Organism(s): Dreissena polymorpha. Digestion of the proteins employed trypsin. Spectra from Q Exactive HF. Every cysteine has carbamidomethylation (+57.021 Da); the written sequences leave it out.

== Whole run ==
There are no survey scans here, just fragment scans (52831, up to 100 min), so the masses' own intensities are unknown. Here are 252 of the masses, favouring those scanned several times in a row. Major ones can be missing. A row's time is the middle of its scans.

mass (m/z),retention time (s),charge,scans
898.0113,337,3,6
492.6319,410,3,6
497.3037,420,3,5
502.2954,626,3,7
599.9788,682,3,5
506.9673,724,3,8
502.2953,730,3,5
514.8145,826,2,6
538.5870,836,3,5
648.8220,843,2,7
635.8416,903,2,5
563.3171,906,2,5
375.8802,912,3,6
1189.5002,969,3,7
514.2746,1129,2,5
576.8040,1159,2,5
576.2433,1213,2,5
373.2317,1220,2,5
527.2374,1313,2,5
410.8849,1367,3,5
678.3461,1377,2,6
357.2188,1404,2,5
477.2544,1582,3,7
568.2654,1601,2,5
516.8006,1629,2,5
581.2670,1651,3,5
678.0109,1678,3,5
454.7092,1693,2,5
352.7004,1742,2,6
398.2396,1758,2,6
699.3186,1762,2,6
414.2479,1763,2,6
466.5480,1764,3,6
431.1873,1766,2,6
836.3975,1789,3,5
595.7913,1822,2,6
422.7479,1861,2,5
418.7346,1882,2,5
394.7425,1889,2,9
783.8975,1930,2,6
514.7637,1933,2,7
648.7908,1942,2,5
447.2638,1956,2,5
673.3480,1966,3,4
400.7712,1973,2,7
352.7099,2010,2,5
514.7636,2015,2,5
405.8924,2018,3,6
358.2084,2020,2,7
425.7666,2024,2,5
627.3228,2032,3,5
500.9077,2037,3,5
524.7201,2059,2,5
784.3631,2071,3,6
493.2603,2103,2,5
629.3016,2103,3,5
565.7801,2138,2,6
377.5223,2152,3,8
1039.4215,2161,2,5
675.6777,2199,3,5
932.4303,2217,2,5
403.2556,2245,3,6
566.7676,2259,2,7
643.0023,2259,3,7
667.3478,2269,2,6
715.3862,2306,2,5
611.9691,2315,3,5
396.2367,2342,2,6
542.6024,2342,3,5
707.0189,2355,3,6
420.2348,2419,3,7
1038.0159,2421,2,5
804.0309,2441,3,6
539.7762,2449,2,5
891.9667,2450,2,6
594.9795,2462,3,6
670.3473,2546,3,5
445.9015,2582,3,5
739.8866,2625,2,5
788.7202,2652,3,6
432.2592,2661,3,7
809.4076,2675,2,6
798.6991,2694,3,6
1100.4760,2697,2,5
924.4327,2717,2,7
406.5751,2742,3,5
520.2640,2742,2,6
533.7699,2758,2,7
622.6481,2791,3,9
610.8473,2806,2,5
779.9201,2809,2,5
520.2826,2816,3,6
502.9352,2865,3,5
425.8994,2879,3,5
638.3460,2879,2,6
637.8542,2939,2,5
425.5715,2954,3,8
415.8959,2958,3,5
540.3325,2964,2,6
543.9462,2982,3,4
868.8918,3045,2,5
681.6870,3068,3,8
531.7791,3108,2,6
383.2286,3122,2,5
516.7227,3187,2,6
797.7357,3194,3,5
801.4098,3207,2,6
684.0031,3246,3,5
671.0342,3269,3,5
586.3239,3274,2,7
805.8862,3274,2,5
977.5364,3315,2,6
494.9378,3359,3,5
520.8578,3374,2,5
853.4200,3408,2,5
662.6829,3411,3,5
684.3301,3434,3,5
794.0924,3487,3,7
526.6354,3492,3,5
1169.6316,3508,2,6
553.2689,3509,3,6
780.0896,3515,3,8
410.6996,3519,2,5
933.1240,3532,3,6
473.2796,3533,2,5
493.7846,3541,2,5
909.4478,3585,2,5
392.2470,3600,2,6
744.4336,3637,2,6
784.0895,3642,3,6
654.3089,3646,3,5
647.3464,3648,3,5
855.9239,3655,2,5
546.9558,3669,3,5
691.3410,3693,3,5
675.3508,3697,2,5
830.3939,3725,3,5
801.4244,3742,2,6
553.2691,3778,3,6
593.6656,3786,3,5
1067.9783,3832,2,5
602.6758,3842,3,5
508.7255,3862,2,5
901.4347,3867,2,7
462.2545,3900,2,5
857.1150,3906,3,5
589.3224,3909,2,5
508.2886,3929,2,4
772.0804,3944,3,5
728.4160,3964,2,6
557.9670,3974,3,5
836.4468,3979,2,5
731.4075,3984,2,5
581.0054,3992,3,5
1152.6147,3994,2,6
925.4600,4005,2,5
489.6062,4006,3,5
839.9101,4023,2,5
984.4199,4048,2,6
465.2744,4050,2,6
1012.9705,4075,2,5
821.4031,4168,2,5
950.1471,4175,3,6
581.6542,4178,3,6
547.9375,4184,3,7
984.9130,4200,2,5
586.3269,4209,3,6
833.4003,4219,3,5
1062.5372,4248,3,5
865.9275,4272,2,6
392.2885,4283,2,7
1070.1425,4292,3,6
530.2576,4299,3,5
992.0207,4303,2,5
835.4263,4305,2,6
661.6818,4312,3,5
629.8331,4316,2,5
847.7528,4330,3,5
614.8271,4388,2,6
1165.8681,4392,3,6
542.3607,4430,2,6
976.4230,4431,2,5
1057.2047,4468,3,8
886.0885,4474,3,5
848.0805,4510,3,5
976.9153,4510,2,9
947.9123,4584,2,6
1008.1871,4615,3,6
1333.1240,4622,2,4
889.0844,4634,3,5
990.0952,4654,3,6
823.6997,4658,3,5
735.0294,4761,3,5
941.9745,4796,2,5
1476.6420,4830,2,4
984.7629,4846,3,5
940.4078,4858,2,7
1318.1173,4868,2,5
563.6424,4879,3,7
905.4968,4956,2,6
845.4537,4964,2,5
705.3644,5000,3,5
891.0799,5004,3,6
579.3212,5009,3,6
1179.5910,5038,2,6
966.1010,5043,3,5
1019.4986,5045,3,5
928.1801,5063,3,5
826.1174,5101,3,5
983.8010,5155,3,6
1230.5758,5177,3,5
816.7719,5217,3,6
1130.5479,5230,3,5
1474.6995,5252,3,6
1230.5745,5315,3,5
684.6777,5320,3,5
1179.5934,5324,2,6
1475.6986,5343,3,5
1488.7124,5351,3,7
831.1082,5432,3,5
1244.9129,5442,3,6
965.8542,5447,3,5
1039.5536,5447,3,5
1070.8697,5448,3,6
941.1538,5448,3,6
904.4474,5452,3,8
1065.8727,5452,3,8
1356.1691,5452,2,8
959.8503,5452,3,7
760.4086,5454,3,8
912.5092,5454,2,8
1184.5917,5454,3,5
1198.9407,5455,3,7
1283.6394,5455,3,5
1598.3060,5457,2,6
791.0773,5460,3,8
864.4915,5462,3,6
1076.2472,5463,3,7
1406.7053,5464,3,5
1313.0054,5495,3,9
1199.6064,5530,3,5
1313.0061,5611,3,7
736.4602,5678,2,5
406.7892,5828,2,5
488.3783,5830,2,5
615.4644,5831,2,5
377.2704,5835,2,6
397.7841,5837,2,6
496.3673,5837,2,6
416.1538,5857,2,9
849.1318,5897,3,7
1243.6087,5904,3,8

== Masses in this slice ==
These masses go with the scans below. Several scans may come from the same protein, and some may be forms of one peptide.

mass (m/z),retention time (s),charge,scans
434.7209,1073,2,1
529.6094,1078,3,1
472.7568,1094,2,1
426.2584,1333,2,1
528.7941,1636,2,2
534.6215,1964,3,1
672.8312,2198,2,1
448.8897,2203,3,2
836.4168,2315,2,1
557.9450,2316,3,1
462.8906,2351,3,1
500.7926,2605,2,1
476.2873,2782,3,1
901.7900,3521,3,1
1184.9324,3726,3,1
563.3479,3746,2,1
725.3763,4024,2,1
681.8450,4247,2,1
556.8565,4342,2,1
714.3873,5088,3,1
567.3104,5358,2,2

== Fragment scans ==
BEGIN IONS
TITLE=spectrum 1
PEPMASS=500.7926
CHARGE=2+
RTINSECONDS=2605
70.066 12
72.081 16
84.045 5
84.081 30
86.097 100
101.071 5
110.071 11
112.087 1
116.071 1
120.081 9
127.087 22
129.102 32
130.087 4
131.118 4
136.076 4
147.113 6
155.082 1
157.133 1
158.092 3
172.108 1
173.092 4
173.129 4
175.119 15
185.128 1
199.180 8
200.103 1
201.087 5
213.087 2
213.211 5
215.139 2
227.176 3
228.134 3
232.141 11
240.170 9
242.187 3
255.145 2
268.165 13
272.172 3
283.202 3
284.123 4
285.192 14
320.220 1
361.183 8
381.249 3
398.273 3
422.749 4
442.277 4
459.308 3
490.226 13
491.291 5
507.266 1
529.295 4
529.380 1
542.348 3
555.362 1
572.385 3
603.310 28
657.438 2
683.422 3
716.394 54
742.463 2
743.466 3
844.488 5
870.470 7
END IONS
Fragment assignments: none made
Plausible peptides: none found

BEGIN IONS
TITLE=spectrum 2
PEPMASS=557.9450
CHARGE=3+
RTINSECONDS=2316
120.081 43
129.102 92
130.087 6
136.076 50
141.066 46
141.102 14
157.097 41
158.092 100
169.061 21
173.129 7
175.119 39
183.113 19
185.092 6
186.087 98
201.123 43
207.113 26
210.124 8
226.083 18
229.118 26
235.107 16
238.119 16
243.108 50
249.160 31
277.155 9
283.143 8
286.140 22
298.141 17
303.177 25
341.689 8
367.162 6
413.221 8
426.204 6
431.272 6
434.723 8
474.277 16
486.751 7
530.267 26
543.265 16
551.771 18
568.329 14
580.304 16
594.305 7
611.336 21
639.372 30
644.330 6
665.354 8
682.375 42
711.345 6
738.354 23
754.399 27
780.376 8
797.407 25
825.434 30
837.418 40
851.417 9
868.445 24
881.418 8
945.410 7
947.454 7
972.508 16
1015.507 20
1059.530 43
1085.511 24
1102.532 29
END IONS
Fragment assignments: 120.081 = imm(F) | 129.102 = int(GV-CO) | 157.097 = int(GV) | 158.092 = a2 | 169.061 = b2-NH3 | 175.119 = y1 | 186.087 = b2 | 201.123 = int(VE-CO) | 207.113 = int(SF-CO) | 226.083 = b3-NH3 | 229.118 = int(VE) | 235.107 = int(SF) | 243.108 = b3 | 286.140 = int(GVE) | 303.177 = y2 | 341.689 = y5++ | 426.204 = y7-NH3++ | 434.723 = y7++ | 474.277 = y3 | 543.265 = y9-NH3++ | 551.771 = y9++ | 594.305 = y4-NH3 | 611.336 = y4 | 665.354 = y5-NH3 | 682.375 = y5 | 780.376 = y6-NH3 | 797.407 = y6 | 851.417 = y7-NH3 | 868.445 = y7 | 1015.507 = y8 | 1085.511 = y9-NH3 | 1102.532 = y9
Plausible peptides:
* NAGVEVSFADAHK[Carbamyl]QR: 90%
From: RRM domain-containing protein (DPMN_096810, A0A9D4L936)

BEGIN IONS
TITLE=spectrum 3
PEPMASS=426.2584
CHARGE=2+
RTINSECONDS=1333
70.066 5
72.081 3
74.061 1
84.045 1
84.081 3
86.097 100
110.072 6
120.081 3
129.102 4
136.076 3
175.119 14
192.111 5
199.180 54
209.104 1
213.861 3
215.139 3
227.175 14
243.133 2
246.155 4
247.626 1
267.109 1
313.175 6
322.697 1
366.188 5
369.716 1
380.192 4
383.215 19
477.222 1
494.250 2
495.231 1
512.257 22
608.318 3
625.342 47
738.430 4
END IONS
Fragment assignments: 84.045 = imm(E-H2O) | 86.097 = imm(L/I) | 110.072 = imm(H) | 175.119 = y1 | 199.180 = a2 | 209.104 = int(HA) | 215.139 = int(IE-CO) | 227.175 = b2 | 243.133 = int(IE) | 246.155 = y2 | 247.626 = y4-H2O++ | 267.109 = int(EH) | 313.175 = y5++ | 366.188 = y3-NH3 | 369.716 = y6++ | 380.192 = int(IEH) | 383.215 = y3 | 494.250 = y4-H2O | 495.231 = y4-NH3 | 512.257 = y4 | 608.318 = y5-NH3 | 625.342 = y5 | 738.430 = y6
Plausible peptides:
* LIIEHAR: 99%
From: RRM domain-containing protein (DPMN_096810, A0A9D4L936)

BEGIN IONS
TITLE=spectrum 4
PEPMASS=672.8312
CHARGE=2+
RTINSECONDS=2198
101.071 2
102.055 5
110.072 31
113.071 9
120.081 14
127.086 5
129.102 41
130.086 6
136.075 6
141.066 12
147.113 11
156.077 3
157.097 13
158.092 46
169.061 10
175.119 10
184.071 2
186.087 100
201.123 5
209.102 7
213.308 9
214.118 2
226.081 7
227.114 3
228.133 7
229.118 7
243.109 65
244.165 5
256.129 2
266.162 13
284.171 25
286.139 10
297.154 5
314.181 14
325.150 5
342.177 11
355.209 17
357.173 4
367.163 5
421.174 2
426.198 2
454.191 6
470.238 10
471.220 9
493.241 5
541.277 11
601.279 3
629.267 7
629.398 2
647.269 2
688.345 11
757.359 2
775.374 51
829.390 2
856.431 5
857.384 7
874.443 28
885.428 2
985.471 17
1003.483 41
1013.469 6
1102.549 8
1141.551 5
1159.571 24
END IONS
Compared with scan 2, the neutral mass is about 327.17 Da lighter. Shared peaks include that scan's b2 and b3. Shifted by that mass: that scan's y3 to 147.113 (y1 here), y4 to 284.171 (y2 here), y5 to 355.209 (y3 here), y6 to 470.238 (y4 here), y7 to 541.277 (y5 here).
Fragment assignments: 102.055 = imm(E) | 110.072 = imm(H) | 120.081 = imm(F) | 129.102 = y1-H2O | 130.086 = y1-NH3 | 147.113 = y1 | 157.097 = int(GV) | 158.092 = a2 | 169.061 = b2-NH3 | 186.087 = b2 | 201.123 = int(VE-CO) | 209.102 = int(AH) | 226.081 = b3-NH3 | 228.133 = int(AGV) | 229.118 = int(VE) | 243.109 = b3 | 266.162 = y2-H2O | 284.171 = y2 | 286.139 = int(GVE) | 314.181 = a4 | 325.150 = b4-NH3 | 342.177 = b4 | 355.209 = y3 | 421.174 = int(SFAD) | 454.191 = b5-NH3 | 470.238 = y4 | 471.220 = b5 | 493.241 = y9-H2O++ | 541.277 = y5 | 688.345 = y6 | 757.359 = y7-H2O | 775.374 = y7 | 856.431 = y8-H2O | 874.443 = y8 | 985.471 = y9-H2O | 1003.483 = y9 | 1102.549 = y10 | 1159.571 = y11
Plausible peptides:
* NAGVEVSFADAHK: 99%
From: RRM domain-containing protein (DPMN_096810, A0A9D4L936)

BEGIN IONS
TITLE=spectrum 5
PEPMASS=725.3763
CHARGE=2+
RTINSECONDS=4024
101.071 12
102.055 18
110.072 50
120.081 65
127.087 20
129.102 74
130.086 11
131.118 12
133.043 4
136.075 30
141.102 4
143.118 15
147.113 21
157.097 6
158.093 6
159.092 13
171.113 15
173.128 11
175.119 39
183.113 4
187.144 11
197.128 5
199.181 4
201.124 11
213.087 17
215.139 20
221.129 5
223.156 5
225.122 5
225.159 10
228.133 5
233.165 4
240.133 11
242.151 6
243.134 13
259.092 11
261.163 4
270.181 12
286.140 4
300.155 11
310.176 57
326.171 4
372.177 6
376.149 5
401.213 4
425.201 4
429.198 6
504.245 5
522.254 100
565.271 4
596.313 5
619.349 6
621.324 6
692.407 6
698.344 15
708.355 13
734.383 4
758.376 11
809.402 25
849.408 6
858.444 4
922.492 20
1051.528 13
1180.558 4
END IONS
Fragment assignments: 102.055 = imm(E) | 129.102 = a2 | 130.086 = y1-NH3 | 136.075 = imm(Y) | 143.118 = int(GL-CO) | 147.113 = y1 | 157.097 = b2 | 171.113 = int(GL) | 187.144 = int(LT-CO) | 197.128 = int(VP) | 213.087 = int(PD) | 215.139 = int(LT) | 225.122 = int(LE-H2O) | 243.134 = int(LE) | 259.092 = int(EE) | 270.181 = b3 | 300.155 = int(GLE) | 310.176 = y2 | 372.177 = int(LEE) | 376.149 = int(PDY) | 425.201 = y3 | 429.198 = int(GLEE) | 504.245 = y4-H2O | 522.254 = y4 | 621.324 = y5 | 708.355 = y6 | 809.402 = y7 | 922.492 = y8 | 1051.528 = y9
Plausible peptides:
* VGLEELTSVPDYK: 99%
From: Succinate--hydroxymethylglutarate CoA-transferase (DPMN_117418, A0A9D4QVN3)

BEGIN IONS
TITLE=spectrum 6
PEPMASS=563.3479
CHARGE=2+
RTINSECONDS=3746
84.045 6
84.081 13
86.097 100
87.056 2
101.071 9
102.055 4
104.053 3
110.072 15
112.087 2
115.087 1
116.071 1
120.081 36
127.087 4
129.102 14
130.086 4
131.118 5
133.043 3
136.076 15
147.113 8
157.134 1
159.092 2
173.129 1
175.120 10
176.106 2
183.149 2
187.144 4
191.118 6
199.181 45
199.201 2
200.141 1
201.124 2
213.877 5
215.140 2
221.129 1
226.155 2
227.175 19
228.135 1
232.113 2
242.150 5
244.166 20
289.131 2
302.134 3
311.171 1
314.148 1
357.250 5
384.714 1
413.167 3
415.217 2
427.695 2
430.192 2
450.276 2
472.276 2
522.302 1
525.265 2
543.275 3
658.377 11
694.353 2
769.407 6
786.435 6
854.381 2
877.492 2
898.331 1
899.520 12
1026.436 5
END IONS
Fragment assignments: 84.045 = imm(Q-NH3) | 84.081 = imm(K-NH3) | 86.097 = imm(L/I) | 101.071 = imm(Q) | 129.102 = y1-H2O | 130.086 = y1-NH3 | 147.113 = y1 | 199.181 = a2 | 226.155 = y2-H2O | 227.175 = b2 | 242.150 = int(IQ) | 244.166 = y2 | 302.134 = int(SVD) | 357.250 = y3 | 384.714 = y7-H2O++ | 415.217 = int(SVDL) | 430.192 = int(QSVD) | 472.276 = y4 | 658.377 = y6 | 769.407 = y7-NH3 | 786.435 = y7 | 899.520 = y8
Plausible peptides:
* LIIQSVDLPK: 99%
From: mRNA m(6)A methyltransferase (DPMN_070589, A0A9D3Z6G5)

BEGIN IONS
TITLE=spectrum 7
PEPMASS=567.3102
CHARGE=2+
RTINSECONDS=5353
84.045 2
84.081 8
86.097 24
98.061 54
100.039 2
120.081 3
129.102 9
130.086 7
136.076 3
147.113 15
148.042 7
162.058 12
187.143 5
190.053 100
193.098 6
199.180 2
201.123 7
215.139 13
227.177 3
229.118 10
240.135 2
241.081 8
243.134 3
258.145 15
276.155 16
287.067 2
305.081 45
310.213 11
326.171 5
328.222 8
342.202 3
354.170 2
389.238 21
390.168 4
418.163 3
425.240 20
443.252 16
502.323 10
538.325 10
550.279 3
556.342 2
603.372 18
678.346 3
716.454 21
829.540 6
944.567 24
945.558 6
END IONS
Fragment assignments: 84.045 = imm(E-H2O) | 84.081 = imm(K-NH3) | 86.097 = imm(L/I) | 129.102 = y1-H2O | 130.086 = y1-NH3 | 147.113 = y1 | 162.058 = a1 | 187.143 = int(LT-CO) | 190.053 = b1 | 199.180 = int(LL-CO) | 201.123 = int(DL-CO) | 215.139 = int(LT) | 227.177 = int(LL) | 229.118 = int(DL) | 241.081 = b2-CH4SO | 243.134 = int(LE) | 258.145 = y2-H2O | 276.155 = y2 | 287.067 = b2-H2O | 305.081 = b2 | 310.213 = int(LLT-H2O) | 328.222 = int(LLT) | 342.202 = int(DLL) | 389.238 = y3 | 390.168 = a3 | 418.163 = b3 | 443.252 = int(DLLT) | 502.323 = y4 | 603.372 = y5 | 716.454 = y6 | 829.540 = y7 | 944.567 = y8
Plausible peptides:
* [Acetyl]-M[Oxidation]DLLTILEK: 99%
From: Importin N-terminal domain-containing protein (DPMN_172139, A0A9D4IFS8)

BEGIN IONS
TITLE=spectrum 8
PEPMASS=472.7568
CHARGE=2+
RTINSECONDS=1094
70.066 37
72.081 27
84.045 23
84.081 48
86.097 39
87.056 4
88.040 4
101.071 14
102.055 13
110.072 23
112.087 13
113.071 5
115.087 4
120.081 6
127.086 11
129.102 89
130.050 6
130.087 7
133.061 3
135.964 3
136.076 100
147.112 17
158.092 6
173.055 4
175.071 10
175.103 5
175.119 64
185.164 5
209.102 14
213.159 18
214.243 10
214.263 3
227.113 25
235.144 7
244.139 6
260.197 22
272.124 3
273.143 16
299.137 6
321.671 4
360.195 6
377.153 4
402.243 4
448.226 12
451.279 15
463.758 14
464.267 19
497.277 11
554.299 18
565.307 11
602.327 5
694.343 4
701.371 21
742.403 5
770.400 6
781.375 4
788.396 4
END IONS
Fragment assignments: 70.066 = imm(P) | 84.045 = imm(Q-NH3) | 101.071 = imm(Q) | 112.087 = imm(R-NH3) | 120.081 = imm(F) | 158.092 = y1-NH3 | 175.119 = y1 | 227.113 = b2-NH3 | 244.139 = b2 | 273.143 = b5++ | 321.671 = b6++ | 448.226 = b4 | 463.758 = precursor-H2O++ | 497.277 = y4 | 554.299 = y5 | 701.371 = y6 | 770.400 = b7
Plausible peptides:
* SRFGPPQR: 99%
From: RRM domain-containing protein (DPMN_096810, A0A9D4L936)

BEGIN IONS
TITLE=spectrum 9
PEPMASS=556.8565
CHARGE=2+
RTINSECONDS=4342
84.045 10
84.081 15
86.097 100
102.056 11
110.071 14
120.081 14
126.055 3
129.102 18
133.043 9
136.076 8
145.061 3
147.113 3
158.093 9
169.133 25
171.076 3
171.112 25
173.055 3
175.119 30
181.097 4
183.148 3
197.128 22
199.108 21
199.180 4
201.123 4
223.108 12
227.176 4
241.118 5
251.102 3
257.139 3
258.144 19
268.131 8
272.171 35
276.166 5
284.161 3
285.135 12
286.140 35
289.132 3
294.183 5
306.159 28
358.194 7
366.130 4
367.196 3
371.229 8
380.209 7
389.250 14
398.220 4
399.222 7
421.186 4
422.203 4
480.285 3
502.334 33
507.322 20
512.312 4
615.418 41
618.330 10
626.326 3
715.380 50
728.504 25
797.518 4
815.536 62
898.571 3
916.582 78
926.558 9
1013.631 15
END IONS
Fragment assignments: 86.097 = imm(L/I) | 158.093 = y1-NH3 | 169.133 = a2 | 171.112 = int(PT-CO) | 175.119 = y1 | 181.097 = int(PT-H2O) | 197.128 = b2 | 199.108 = int(PT) | 199.180 = int(LL-CO) | 201.123 = int(SL) | 227.176 = int(LL) | 276.166 = y2 | 367.196 = b4-H2O | 389.250 = y3 | 480.285 = b5-H2O | 502.334 = y4 | 507.322 = y9++ | 615.418 = y5 | 728.504 = y6 | 797.518 = y7-H2O | 815.536 = y7 | 898.571 = y8-H2O | 916.582 = y8 | 1013.631 = y9
Plausible peptides:
* VPTSLLLLTR: 99%
From: Mitochondrial proton/calcium exchanger protein (DPMN_163735, A0A9D4ETU7)
Probably mixed in: DGLLPPVMSGK (2+), giving 147.113 = y1 | 173.055 = b2 | 286.140 = b3 | 399.222 = b4 | 422.203 = y4 | 618.330 = y6 | 715.380 = y7

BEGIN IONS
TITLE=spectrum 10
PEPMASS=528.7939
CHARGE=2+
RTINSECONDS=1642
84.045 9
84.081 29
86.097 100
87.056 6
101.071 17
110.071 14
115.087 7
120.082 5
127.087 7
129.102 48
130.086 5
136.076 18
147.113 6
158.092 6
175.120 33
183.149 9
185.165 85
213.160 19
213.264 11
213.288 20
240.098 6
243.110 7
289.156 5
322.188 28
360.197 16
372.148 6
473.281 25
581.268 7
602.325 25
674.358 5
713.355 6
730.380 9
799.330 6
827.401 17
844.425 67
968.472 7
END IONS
Fragment assignments: 84.045 = imm(E-H2O) | 86.097 = imm(L/I) | 87.056 = imm(N) | 101.071 = imm(Q) | 158.092 = y1-NH3 | 175.120 = y1 | 185.165 = a2 | 213.160 = b2 | 243.110 = int(NQ) | 289.156 = y2 | 360.197 = y3 | 372.148 = int(NQE) | 473.281 = y4 | 602.325 = y5 | 713.355 = y6-NH3 | 730.380 = y6 | 827.401 = y7-NH3 | 844.425 = y7
Plausible peptides:
* VINQELANR: 99%
From: Mitochondrial proton/calcium exchanger protein (DPMN_163735, A0A9D4ETU7)

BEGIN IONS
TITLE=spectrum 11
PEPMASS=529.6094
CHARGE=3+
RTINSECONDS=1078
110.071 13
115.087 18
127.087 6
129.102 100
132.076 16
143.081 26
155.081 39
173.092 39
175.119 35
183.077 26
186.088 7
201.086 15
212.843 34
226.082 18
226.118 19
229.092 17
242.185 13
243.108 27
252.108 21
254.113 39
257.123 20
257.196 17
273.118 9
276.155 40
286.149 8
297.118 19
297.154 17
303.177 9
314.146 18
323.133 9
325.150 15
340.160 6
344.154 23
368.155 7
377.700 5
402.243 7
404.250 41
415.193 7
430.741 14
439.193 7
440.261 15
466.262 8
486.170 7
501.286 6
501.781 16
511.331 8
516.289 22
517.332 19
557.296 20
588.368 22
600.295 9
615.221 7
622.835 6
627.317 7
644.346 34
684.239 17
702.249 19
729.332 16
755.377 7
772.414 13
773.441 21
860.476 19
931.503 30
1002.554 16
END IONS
Fragment assignments: 173.092 = a2 | 183.077 = b2-H2O | 201.086 = b2 | 254.113 = b3-H2O | 257.123 = int(AAN) | 273.118 = int(ASN) | 276.155 = y2 | 314.146 = int(ANQ) | 325.150 = b4-H2O | 344.154 = int(AASN) | 404.250 = y3 | 430.741 = y8++ | 439.193 = b5-H2O | 466.262 = y9++ | 501.781 = y10++ | 517.332 = y4 | 557.296 = y11-NH3++ | 588.368 = y5 | 622.835 = y12++ | 773.441 = y7 | 860.476 = y8 | 1002.554 = y10
Plausible peptides:
* EAAANQAASNAAIKKE: 99%
From: PABC domain-containing protein (DPMN_187705, A0A9D4DR43)
Probably mixed in: NHSM[Oxidation]ESLQQNVQR (3+), giving 175.119 = y1 | 252.108 = b2 | 303.177 = y2 | 402.243 = y3 | 516.289 = y4 | 615.221 = b5 | 644.346 = y5 | 702.249 = b6

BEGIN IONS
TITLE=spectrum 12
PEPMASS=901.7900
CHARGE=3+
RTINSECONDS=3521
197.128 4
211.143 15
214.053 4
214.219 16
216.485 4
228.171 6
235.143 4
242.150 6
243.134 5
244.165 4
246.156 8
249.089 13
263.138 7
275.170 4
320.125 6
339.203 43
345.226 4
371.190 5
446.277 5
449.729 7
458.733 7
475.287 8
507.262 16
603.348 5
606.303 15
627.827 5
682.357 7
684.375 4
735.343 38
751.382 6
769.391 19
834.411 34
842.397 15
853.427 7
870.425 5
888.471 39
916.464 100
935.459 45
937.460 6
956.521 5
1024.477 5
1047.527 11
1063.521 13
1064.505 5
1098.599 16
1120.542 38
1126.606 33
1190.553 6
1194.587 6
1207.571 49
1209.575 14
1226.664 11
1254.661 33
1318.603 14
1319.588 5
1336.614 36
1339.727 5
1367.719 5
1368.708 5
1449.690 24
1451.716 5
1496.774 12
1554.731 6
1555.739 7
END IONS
Fragment assignments: 211.143 = int(PL) | 242.150 = int(LQ) | 243.134 = int(LE) | 246.156 = y2 | 339.203 = int(PLQ) | 345.226 = y3 | 371.190 = int(QLE) | 446.277 = y4 | 449.729 = b8-H2O++ | 458.733 = b8++ | 507.262 = b9++ | 606.303 = y5 | 627.827 = b11++ | 682.357 = b6 | 684.375 = b12++ | 735.343 = y6 | 751.382 = b7-H2O | 769.391 = b7 | 834.411 = y7 | 888.471 = a8 | 916.464 = b8 | 935.459 = y8 | 1063.521 = y9 | 1098.599 = a10 | 1120.542 = y10 | 1126.606 = b10 | 1190.553 = y11-NH3 | 1207.571 = y11 | 1226.664 = a11 | 1254.661 = b11 | 1318.603 = y12-H2O | 1319.588 = y12-NH3 | 1336.614 = y12 | 1367.719 = b12 | 1449.690 = y13 | 1496.774 = b13
Plausible peptides:
* RPAQTQSFPLQLESGQTVECTVAR: 99%
From: Protein argonaute-1 (DPMN_183022, A0A9D4DGU5)

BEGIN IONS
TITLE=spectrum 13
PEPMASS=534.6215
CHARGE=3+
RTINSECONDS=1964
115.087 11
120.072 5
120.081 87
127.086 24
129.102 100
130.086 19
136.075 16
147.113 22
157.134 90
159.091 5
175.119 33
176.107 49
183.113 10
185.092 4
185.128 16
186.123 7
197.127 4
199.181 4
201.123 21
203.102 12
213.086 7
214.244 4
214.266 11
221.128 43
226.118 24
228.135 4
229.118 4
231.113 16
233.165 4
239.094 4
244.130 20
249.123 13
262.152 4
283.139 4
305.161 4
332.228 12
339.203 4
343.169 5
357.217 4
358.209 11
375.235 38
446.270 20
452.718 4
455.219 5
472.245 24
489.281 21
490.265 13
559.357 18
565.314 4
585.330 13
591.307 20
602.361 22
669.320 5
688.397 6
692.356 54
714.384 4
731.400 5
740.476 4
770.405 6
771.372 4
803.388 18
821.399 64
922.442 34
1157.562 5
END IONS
Fragment assignments: 129.102 = y1-H2O | 130.086 = y1-NH3 | 147.113 = y1 | 157.134 = a2 | 185.128 = b2 | 343.169 = int(NGK[Carbamyl]) | 358.209 = y3-NH3 | 375.235 = y3 | 472.245 = y4-NH3 | 489.281 = y4 | 585.330 = y5-NH3 | 602.361 = y5 | 714.384 = y6-NH3 | 731.400 = y6 | 770.405 = b7 | 1157.562 = y10-NH3
Plausible peptides:
* AIDKLDNTEINGK[Carbamyl]K: 90%
From: RRM domain-containing protein (DPMN_096810, A0A9D4L936)

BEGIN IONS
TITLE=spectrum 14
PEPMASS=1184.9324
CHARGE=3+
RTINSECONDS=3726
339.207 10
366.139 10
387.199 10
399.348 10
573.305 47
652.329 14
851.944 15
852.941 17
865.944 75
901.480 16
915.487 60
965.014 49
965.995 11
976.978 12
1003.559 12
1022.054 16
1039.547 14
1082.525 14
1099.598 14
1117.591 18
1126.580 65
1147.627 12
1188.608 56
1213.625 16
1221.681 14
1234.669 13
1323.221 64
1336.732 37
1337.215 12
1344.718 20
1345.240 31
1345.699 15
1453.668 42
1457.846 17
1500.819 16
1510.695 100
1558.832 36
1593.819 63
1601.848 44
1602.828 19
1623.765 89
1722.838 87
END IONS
Fragment assignments: 387.199 = b3 | 652.329 = y6 | 865.944 = b16++ | 915.487 = b17++ | 965.014 = b18++ | 1039.547 = b10 | 1082.525 = y10 | 1126.580 = b11 | 1213.625 = y23++ | 1336.732 = b13 | 1453.668 = y14 | 1510.695 = y15 | 1593.819 = b15 | 1623.765 = y16 | 1722.838 = y17
Plausible peptides:
* TERPVNSAALSPLQEHVVLGGGQEAMEVTTSSTR picked at isotope +1: 90%
From: Eukaryotic translation initiation factor 3 subunit I (DPMN_105001, A0A9D4HBJ0)

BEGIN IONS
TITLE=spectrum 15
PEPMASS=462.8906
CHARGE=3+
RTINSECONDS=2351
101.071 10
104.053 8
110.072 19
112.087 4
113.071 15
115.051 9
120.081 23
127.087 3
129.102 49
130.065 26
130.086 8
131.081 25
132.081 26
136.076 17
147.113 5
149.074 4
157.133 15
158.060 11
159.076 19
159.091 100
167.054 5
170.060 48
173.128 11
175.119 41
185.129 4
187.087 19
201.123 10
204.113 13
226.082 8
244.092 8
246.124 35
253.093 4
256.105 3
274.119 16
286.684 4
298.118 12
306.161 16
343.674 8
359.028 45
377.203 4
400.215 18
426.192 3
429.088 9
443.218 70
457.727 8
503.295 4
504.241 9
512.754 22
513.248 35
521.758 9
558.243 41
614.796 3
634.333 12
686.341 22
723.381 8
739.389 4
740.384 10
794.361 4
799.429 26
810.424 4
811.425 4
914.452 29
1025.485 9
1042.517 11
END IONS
Fragment assignments: 101.071 = imm(Q) | 104.053 = imm(M) | 110.072 = imm(H) | 112.087 = imm(R-NH3) | 131.081 = a2 | 159.076 = b2 | 159.091 = imm(W) | 175.119 = y1 | 244.092 = int(QD) | 246.124 = int(SW-CO) | 253.093 = int(DH) | 274.119 = int(SW) | 306.161 = y2 | 343.674 = y5++ | 400.215 = y6++ | 426.192 = y3-NH3 | 443.218 = y3 | 457.727 = y7++ | 512.754 = y8-H2O++ | 513.248 = y8-NH3++ | 521.758 = y8++ | 558.243 = y4 | 614.796 = y9++ | 686.341 = y5 | 799.429 = y6 | 914.452 = y7 | 1025.485 = y8-NH3 | 1042.517 = y8
Plausible peptides:
* ASWQDLKDHMR: 99%
From: RRM domain-containing protein (DPMN_096810, A0A9D4L936)

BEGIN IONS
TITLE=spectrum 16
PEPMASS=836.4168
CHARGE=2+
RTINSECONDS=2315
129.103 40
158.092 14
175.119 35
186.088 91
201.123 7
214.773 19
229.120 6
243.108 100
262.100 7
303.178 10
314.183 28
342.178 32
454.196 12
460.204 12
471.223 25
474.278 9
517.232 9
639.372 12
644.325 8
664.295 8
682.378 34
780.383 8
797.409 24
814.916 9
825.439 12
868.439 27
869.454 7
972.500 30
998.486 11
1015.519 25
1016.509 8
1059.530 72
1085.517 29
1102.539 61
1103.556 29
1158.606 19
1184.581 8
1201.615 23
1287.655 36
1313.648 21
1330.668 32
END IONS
Same neutral mass as scan 2, in a different charge state and at about the same time. The peaks in common include scan 2's y1, y2, y3, y5, y6, y7, y8 and y9.
Fragment assignments: 158.092 = a2 | 175.119 = y1 | 186.088 = b2 | 201.123 = int(VE-CO) | 229.120 = int(VE) | 243.108 = b3 | 303.178 = y2 | 314.183 = a4 | 342.178 = b4 | 454.196 = b5-NH3 | 471.223 = b5 | 474.278 = y3 | 682.378 = y5 | 780.383 = y6-NH3 | 797.409 = y6 | 868.439 = y7 | 998.486 = y8-NH3 | 1015.519 = y8 | 1085.517 = y9-NH3 | 1102.539 = y9 | 1184.581 = y10-NH3 | 1201.615 = y10 | 1313.648 = y11-NH3 | 1330.668 = y11
Plausible peptides:
* NAGVEVSFADAHK[Carbamyl]QR: 90%
From: RRM domain-containing protein (DPMN_096810, A0A9D4L936)

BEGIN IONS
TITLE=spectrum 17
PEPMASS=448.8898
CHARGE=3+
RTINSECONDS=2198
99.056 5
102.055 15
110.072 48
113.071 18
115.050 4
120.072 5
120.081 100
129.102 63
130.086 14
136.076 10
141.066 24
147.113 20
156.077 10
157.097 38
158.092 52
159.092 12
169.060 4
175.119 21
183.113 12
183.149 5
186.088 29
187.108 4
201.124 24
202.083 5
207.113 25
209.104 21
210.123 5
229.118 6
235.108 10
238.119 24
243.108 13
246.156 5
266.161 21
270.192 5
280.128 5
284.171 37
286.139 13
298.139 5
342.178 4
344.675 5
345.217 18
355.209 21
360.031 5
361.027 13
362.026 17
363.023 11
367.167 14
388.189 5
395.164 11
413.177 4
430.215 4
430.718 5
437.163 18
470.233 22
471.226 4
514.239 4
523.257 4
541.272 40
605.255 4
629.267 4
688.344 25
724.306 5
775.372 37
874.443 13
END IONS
The same neutral mass as scan 4, at another charge and at about the same time. Recurring here: that scan's y1, y2, y3, y4, y5, y6, y7 and y8.
Fragment assignments: 102.055 = imm(E) | 110.072 = imm(H) | 120.081 = imm(F) | 129.102 = y1-H2O | 130.086 = y1-NH3 | 147.113 = y1 | 157.097 = int(GV) | 158.092 = a2 | 169.060 = b2-NH3 | 186.088 = b2 | 187.108 = int(VS) | 201.124 = int(VE-CO) | 207.113 = int(SF-CO) | 209.104 = int(AH) | 229.118 = int(VE) | 235.108 = int(SF) | 243.108 = b3 | 266.161 = y2-H2O | 284.171 = y2 | 286.139 = int(GVE) | 342.178 = b4 | 344.675 = y6++ | 355.209 = y3 | 388.189 = y7++ | 395.164 = int(ADAH) | 470.233 = y4 | 471.226 = b5 | 523.257 = y5-H2O | 541.272 = y5 | 688.344 = y6 | 775.372 = y7 | 874.443 = y8
Plausible peptides:
* NAGVEVSFADAHK: 99%
From: RRM domain-containing protein (DPMN_096810, A0A9D4L936)

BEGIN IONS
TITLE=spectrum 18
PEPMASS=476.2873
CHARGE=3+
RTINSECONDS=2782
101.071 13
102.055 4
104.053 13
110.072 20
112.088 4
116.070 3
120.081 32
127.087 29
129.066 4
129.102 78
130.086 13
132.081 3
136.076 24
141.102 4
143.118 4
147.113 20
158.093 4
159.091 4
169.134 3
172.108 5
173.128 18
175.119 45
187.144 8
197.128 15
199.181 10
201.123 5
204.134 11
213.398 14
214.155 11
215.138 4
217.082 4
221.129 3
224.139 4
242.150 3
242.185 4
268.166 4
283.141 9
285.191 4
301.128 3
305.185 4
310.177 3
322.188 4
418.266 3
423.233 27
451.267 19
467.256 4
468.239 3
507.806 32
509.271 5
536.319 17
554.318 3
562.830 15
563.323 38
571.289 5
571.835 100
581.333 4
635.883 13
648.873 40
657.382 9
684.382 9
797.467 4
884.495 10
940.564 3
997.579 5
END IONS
Fragment assignments: 101.071 = imm(Q) | 102.055 = imm(E) | 112.088 = imm(R-NH3) | 158.093 = y1-NH3 | 173.128 = int(LS-CO) | 175.119 = y1 | 201.123 = int(LS) | 214.155 = int(QL-CO) | 242.150 = int(QL) | 268.166 = b2-NH3 | 285.191 = b2 | 451.267 = y7++ | 507.806 = y8++ | 562.830 = y9-H2O++ | 563.323 = y9-NH3++ | 571.289 = y4-NH3 | 571.835 = y9++ | 648.873 = y10-NH3++ | 657.382 = y10++ | 684.382 = y5-NH3 | 797.467 = y6-NH3 | 884.495 = y7-NH3 | 997.579 = y8-NH3
Plausible peptides:
* LK[Carbamyl]QLSLLRQER: 85%
* [Carbamyl]-LKQLSLLRQER: 5%
Positional isomers that this scan does not fully resolve.
From: Uncharacterized protein (DPMN_194383, A0A9D3Y057)

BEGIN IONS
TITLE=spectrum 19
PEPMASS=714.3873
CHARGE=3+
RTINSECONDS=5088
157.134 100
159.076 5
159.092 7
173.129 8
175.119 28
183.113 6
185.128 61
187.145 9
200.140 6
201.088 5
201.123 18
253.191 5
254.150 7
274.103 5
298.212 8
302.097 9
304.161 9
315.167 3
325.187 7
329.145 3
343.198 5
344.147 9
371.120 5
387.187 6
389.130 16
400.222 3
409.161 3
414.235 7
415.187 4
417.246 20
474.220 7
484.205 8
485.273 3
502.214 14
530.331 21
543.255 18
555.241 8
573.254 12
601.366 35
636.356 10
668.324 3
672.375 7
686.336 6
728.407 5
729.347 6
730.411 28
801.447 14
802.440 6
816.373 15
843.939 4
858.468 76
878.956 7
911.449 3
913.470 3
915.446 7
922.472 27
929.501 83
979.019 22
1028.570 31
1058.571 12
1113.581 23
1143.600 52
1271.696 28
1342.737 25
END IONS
Fragment assignments: 157.134 = a2 | 159.076 = int(SA) | 173.129 = int(IS-CO) | 175.119 = y1 | 183.113 = int(IS-H2O) | 185.128 = b2 | 200.140 = int(AK) | 201.088 = int(AE) | 201.123 = int(IS) | 274.103 = int(SAD) | 298.212 = b3 | 302.097 = int(ADD) | 304.161 = y2 | 315.167 = int(AKD) | 329.145 = int(AGAE) | 343.198 = int(KDV) | 344.147 = int(DDL) | 387.187 = int(ISAD) | 389.130 = int(SADD) | 400.222 = y3-NH3 | 414.235 = int(AKDV) | 417.246 = y3 | 530.331 = y4 | 601.366 = y5 | 636.356 = y12++ | 668.324 = b7-H2O | 686.336 = b7 | 728.407 = y14++ | 730.411 = y6 | 801.447 = y7 | 858.468 = y8 | 878.956 = y17++ | 913.470 = y18-H2O++ | 922.472 = y18++ | 929.501 = y9 | 979.019 = y19++ | 1028.570 = y10 | 1113.581 = b11 | 1143.600 = y11 | 1271.696 = y12 | 1342.737 = y13
Plausible peptides:
* AIISADDLAKDVAGAEALLER: 99%
From: Uncharacterized protein (DPMN_194383, A0A9D3Y057)

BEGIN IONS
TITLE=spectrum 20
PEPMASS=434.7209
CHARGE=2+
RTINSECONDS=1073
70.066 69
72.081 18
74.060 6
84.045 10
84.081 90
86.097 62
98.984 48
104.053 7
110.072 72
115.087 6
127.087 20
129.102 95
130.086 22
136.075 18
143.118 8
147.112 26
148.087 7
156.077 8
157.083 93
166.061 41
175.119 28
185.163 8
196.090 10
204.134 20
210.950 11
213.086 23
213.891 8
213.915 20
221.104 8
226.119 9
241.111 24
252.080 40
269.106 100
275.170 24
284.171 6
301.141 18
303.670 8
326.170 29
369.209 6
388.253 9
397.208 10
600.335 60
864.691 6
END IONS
Fragment assignments: 70.066 = imm(P) | 84.081 = imm(K-NH3) | 86.097 = imm(L/I) | 104.053 = imm(M) | 110.072 = imm(H) | 129.102 = y1-H2O | 130.086 = y1-NH3 | 147.112 = y1 | 204.134 = y2 | 213.086 = int(PD) | 241.111 = a2 | 269.106 = b2 | 275.170 = y3 | 326.170 = int(PDL) | 388.253 = y4 | 397.208 = int(PDLA) | 600.335 = y6
Plausible peptides:
* MHPDLAGK: 99%
From: PABC domain-containing protein (DPMN_187705, A0A9D4DR43)

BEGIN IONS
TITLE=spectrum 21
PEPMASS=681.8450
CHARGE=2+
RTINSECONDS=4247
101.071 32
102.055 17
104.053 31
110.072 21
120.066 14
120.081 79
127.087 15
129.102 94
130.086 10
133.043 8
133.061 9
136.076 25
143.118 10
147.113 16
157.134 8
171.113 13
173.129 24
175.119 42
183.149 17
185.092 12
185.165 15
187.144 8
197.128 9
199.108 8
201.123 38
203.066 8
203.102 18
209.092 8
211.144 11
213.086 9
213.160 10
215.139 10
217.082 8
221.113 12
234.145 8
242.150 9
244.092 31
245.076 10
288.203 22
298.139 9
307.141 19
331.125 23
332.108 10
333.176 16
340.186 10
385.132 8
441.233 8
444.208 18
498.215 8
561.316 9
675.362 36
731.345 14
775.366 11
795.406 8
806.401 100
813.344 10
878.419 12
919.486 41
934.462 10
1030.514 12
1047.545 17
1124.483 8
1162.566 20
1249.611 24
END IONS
Fragment assignments: 101.071 = imm(Q) | 104.053 = imm(M) | 133.043 = imm(C(cam)) | 173.129 = a2 | 175.119 = y1 | 201.123 = b2 | 288.203 = y2 | 298.139 = b3-H2O | 331.125 = int(SDQ) | 444.208 = b4 | 561.316 = y4 | 675.362 = y5 | 806.401 = y6 | 919.486 = y7 | 1030.514 = y8-NH3 | 1047.545 = y8 | 1162.566 = y9 | 1249.611 = y10
Plausible peptides:
* ISDQIMNCLLR: 99%
From: Importin N-terminal domain-containing protein (DPMN_172139, A0A9D4IFS8)

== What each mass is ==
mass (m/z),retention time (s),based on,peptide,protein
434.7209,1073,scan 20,MHPDLAGK,PABC domain-containing protein (A0A9D4DR43)
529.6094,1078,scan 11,EAAANQAASNAAIKKE,PABC domain-containing protein (A0A9D4DR43)
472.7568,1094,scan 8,SRFGPPQR,RRM domain-containing protein (A0A9D4L936)
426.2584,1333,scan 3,LIIEHAR,RRM domain-containing protein (A0A9D4L936)
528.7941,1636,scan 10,VINQELANR,Mitochondrial proton/calcium exchanger protein (A0A9D4ETU7)
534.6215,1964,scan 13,AIDKLDNTEINGK[Carbamyl]K,RRM domain-containing protein (A0A9D4L936)
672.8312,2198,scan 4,NAGVEVSFADAHK,RRM domain-containing protein (A0A9D4L936)
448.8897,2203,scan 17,NAGVEVSFADAHK,RRM domain-containing protein (A0A9D4L936)
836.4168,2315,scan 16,NAGVEVSFADAHK[Carbamyl]QR,RRM domain-containing protein (A0A9D4L936)
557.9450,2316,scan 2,NAGVEVSFADAHK[Carbamyl]QR,RRM domain-containing protein (A0A9D4L936)
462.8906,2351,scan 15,ASWQDLKDHMR,RRM domain-containing protein (A0A9D4L936)
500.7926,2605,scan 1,not assigned,-
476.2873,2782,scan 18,LK[Carbamyl]QLSLLRQER (site uncertain),Uncharacterized protein (A0A9D3Y057)
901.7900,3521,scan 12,RPAQTQSFPLQLESGQTVECTVAR,Protein argonaute-1 (A0A9D4DGU5)
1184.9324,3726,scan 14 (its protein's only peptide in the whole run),TERPVNSAALSPLQEHVVLGGGQEAMEVTTSSTR picked at isotope +1,Eukaryotic translation initiation factor 3 subunit I (A0A9D4HBJ0) (rests on one peptide)
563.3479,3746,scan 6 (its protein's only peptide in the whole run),LIIQSVDLPK,mRNA m(6)A methyltransferase (A0A9D3Z6G5) (rests on one peptide)
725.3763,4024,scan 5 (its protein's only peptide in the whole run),VGLEELTSVPDYK,Succinate--hydroxymethylglutarate CoA-transferase (A0A9D4QVN3) (rests on one peptide)
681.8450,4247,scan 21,ISDQIMNCLLR,Importin N-terminal domain-containing protein (A0A9D4IFS8)
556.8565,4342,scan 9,VPTSLLLLTR,Mitochondrial proton/calcium exchanger protein (A0A9D4ETU7)
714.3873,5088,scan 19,AIISADDLAKDVAGAEALLER,Uncharacterized protein (A0A9D3Y057)
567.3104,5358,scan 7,[Acetyl]-M[Oxidation]DLLTILEK,Importin N-terminal domain-containing protein (A0A9D4IFS8)

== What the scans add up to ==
- Scans 2, 3, 4, 8, 13, 15, 16 and 17: 6 peptides of RRM domain-containing protein (DPMN_096810, A0A9D4L936). These scans cover residues 68-74, 132-139, 153-178 and 195-208 of its 268 residues.
- Scans 7 and 21: 2 peptides of Importin N-terminal domain-containing protein (DPMN_172139, A0A9D4IFS8). These scans cover residues 1-9 and 603-613 of its 879 residues.
- Scans 9 and 10: 2 peptides of Mitochondrial proton/calcium exchanger protein (DPMN_163735, A0A9D4ETU7). These scans cover residues 453-462 and 577-585 of its 865 residues.
- Scans 11 and 20: 2 peptides of PABC domain-containing protein (DPMN_187705, A0A9D4DR43). These scans cover residues 73-80 and 121-136 of its 136 residues.
- Scans 18 and 19: 2 peptides of Uncharacterized protein (DPMN_194383, A0A9D3Y057). These scans cover residues 123-133 and 265-285 of its 295 residues.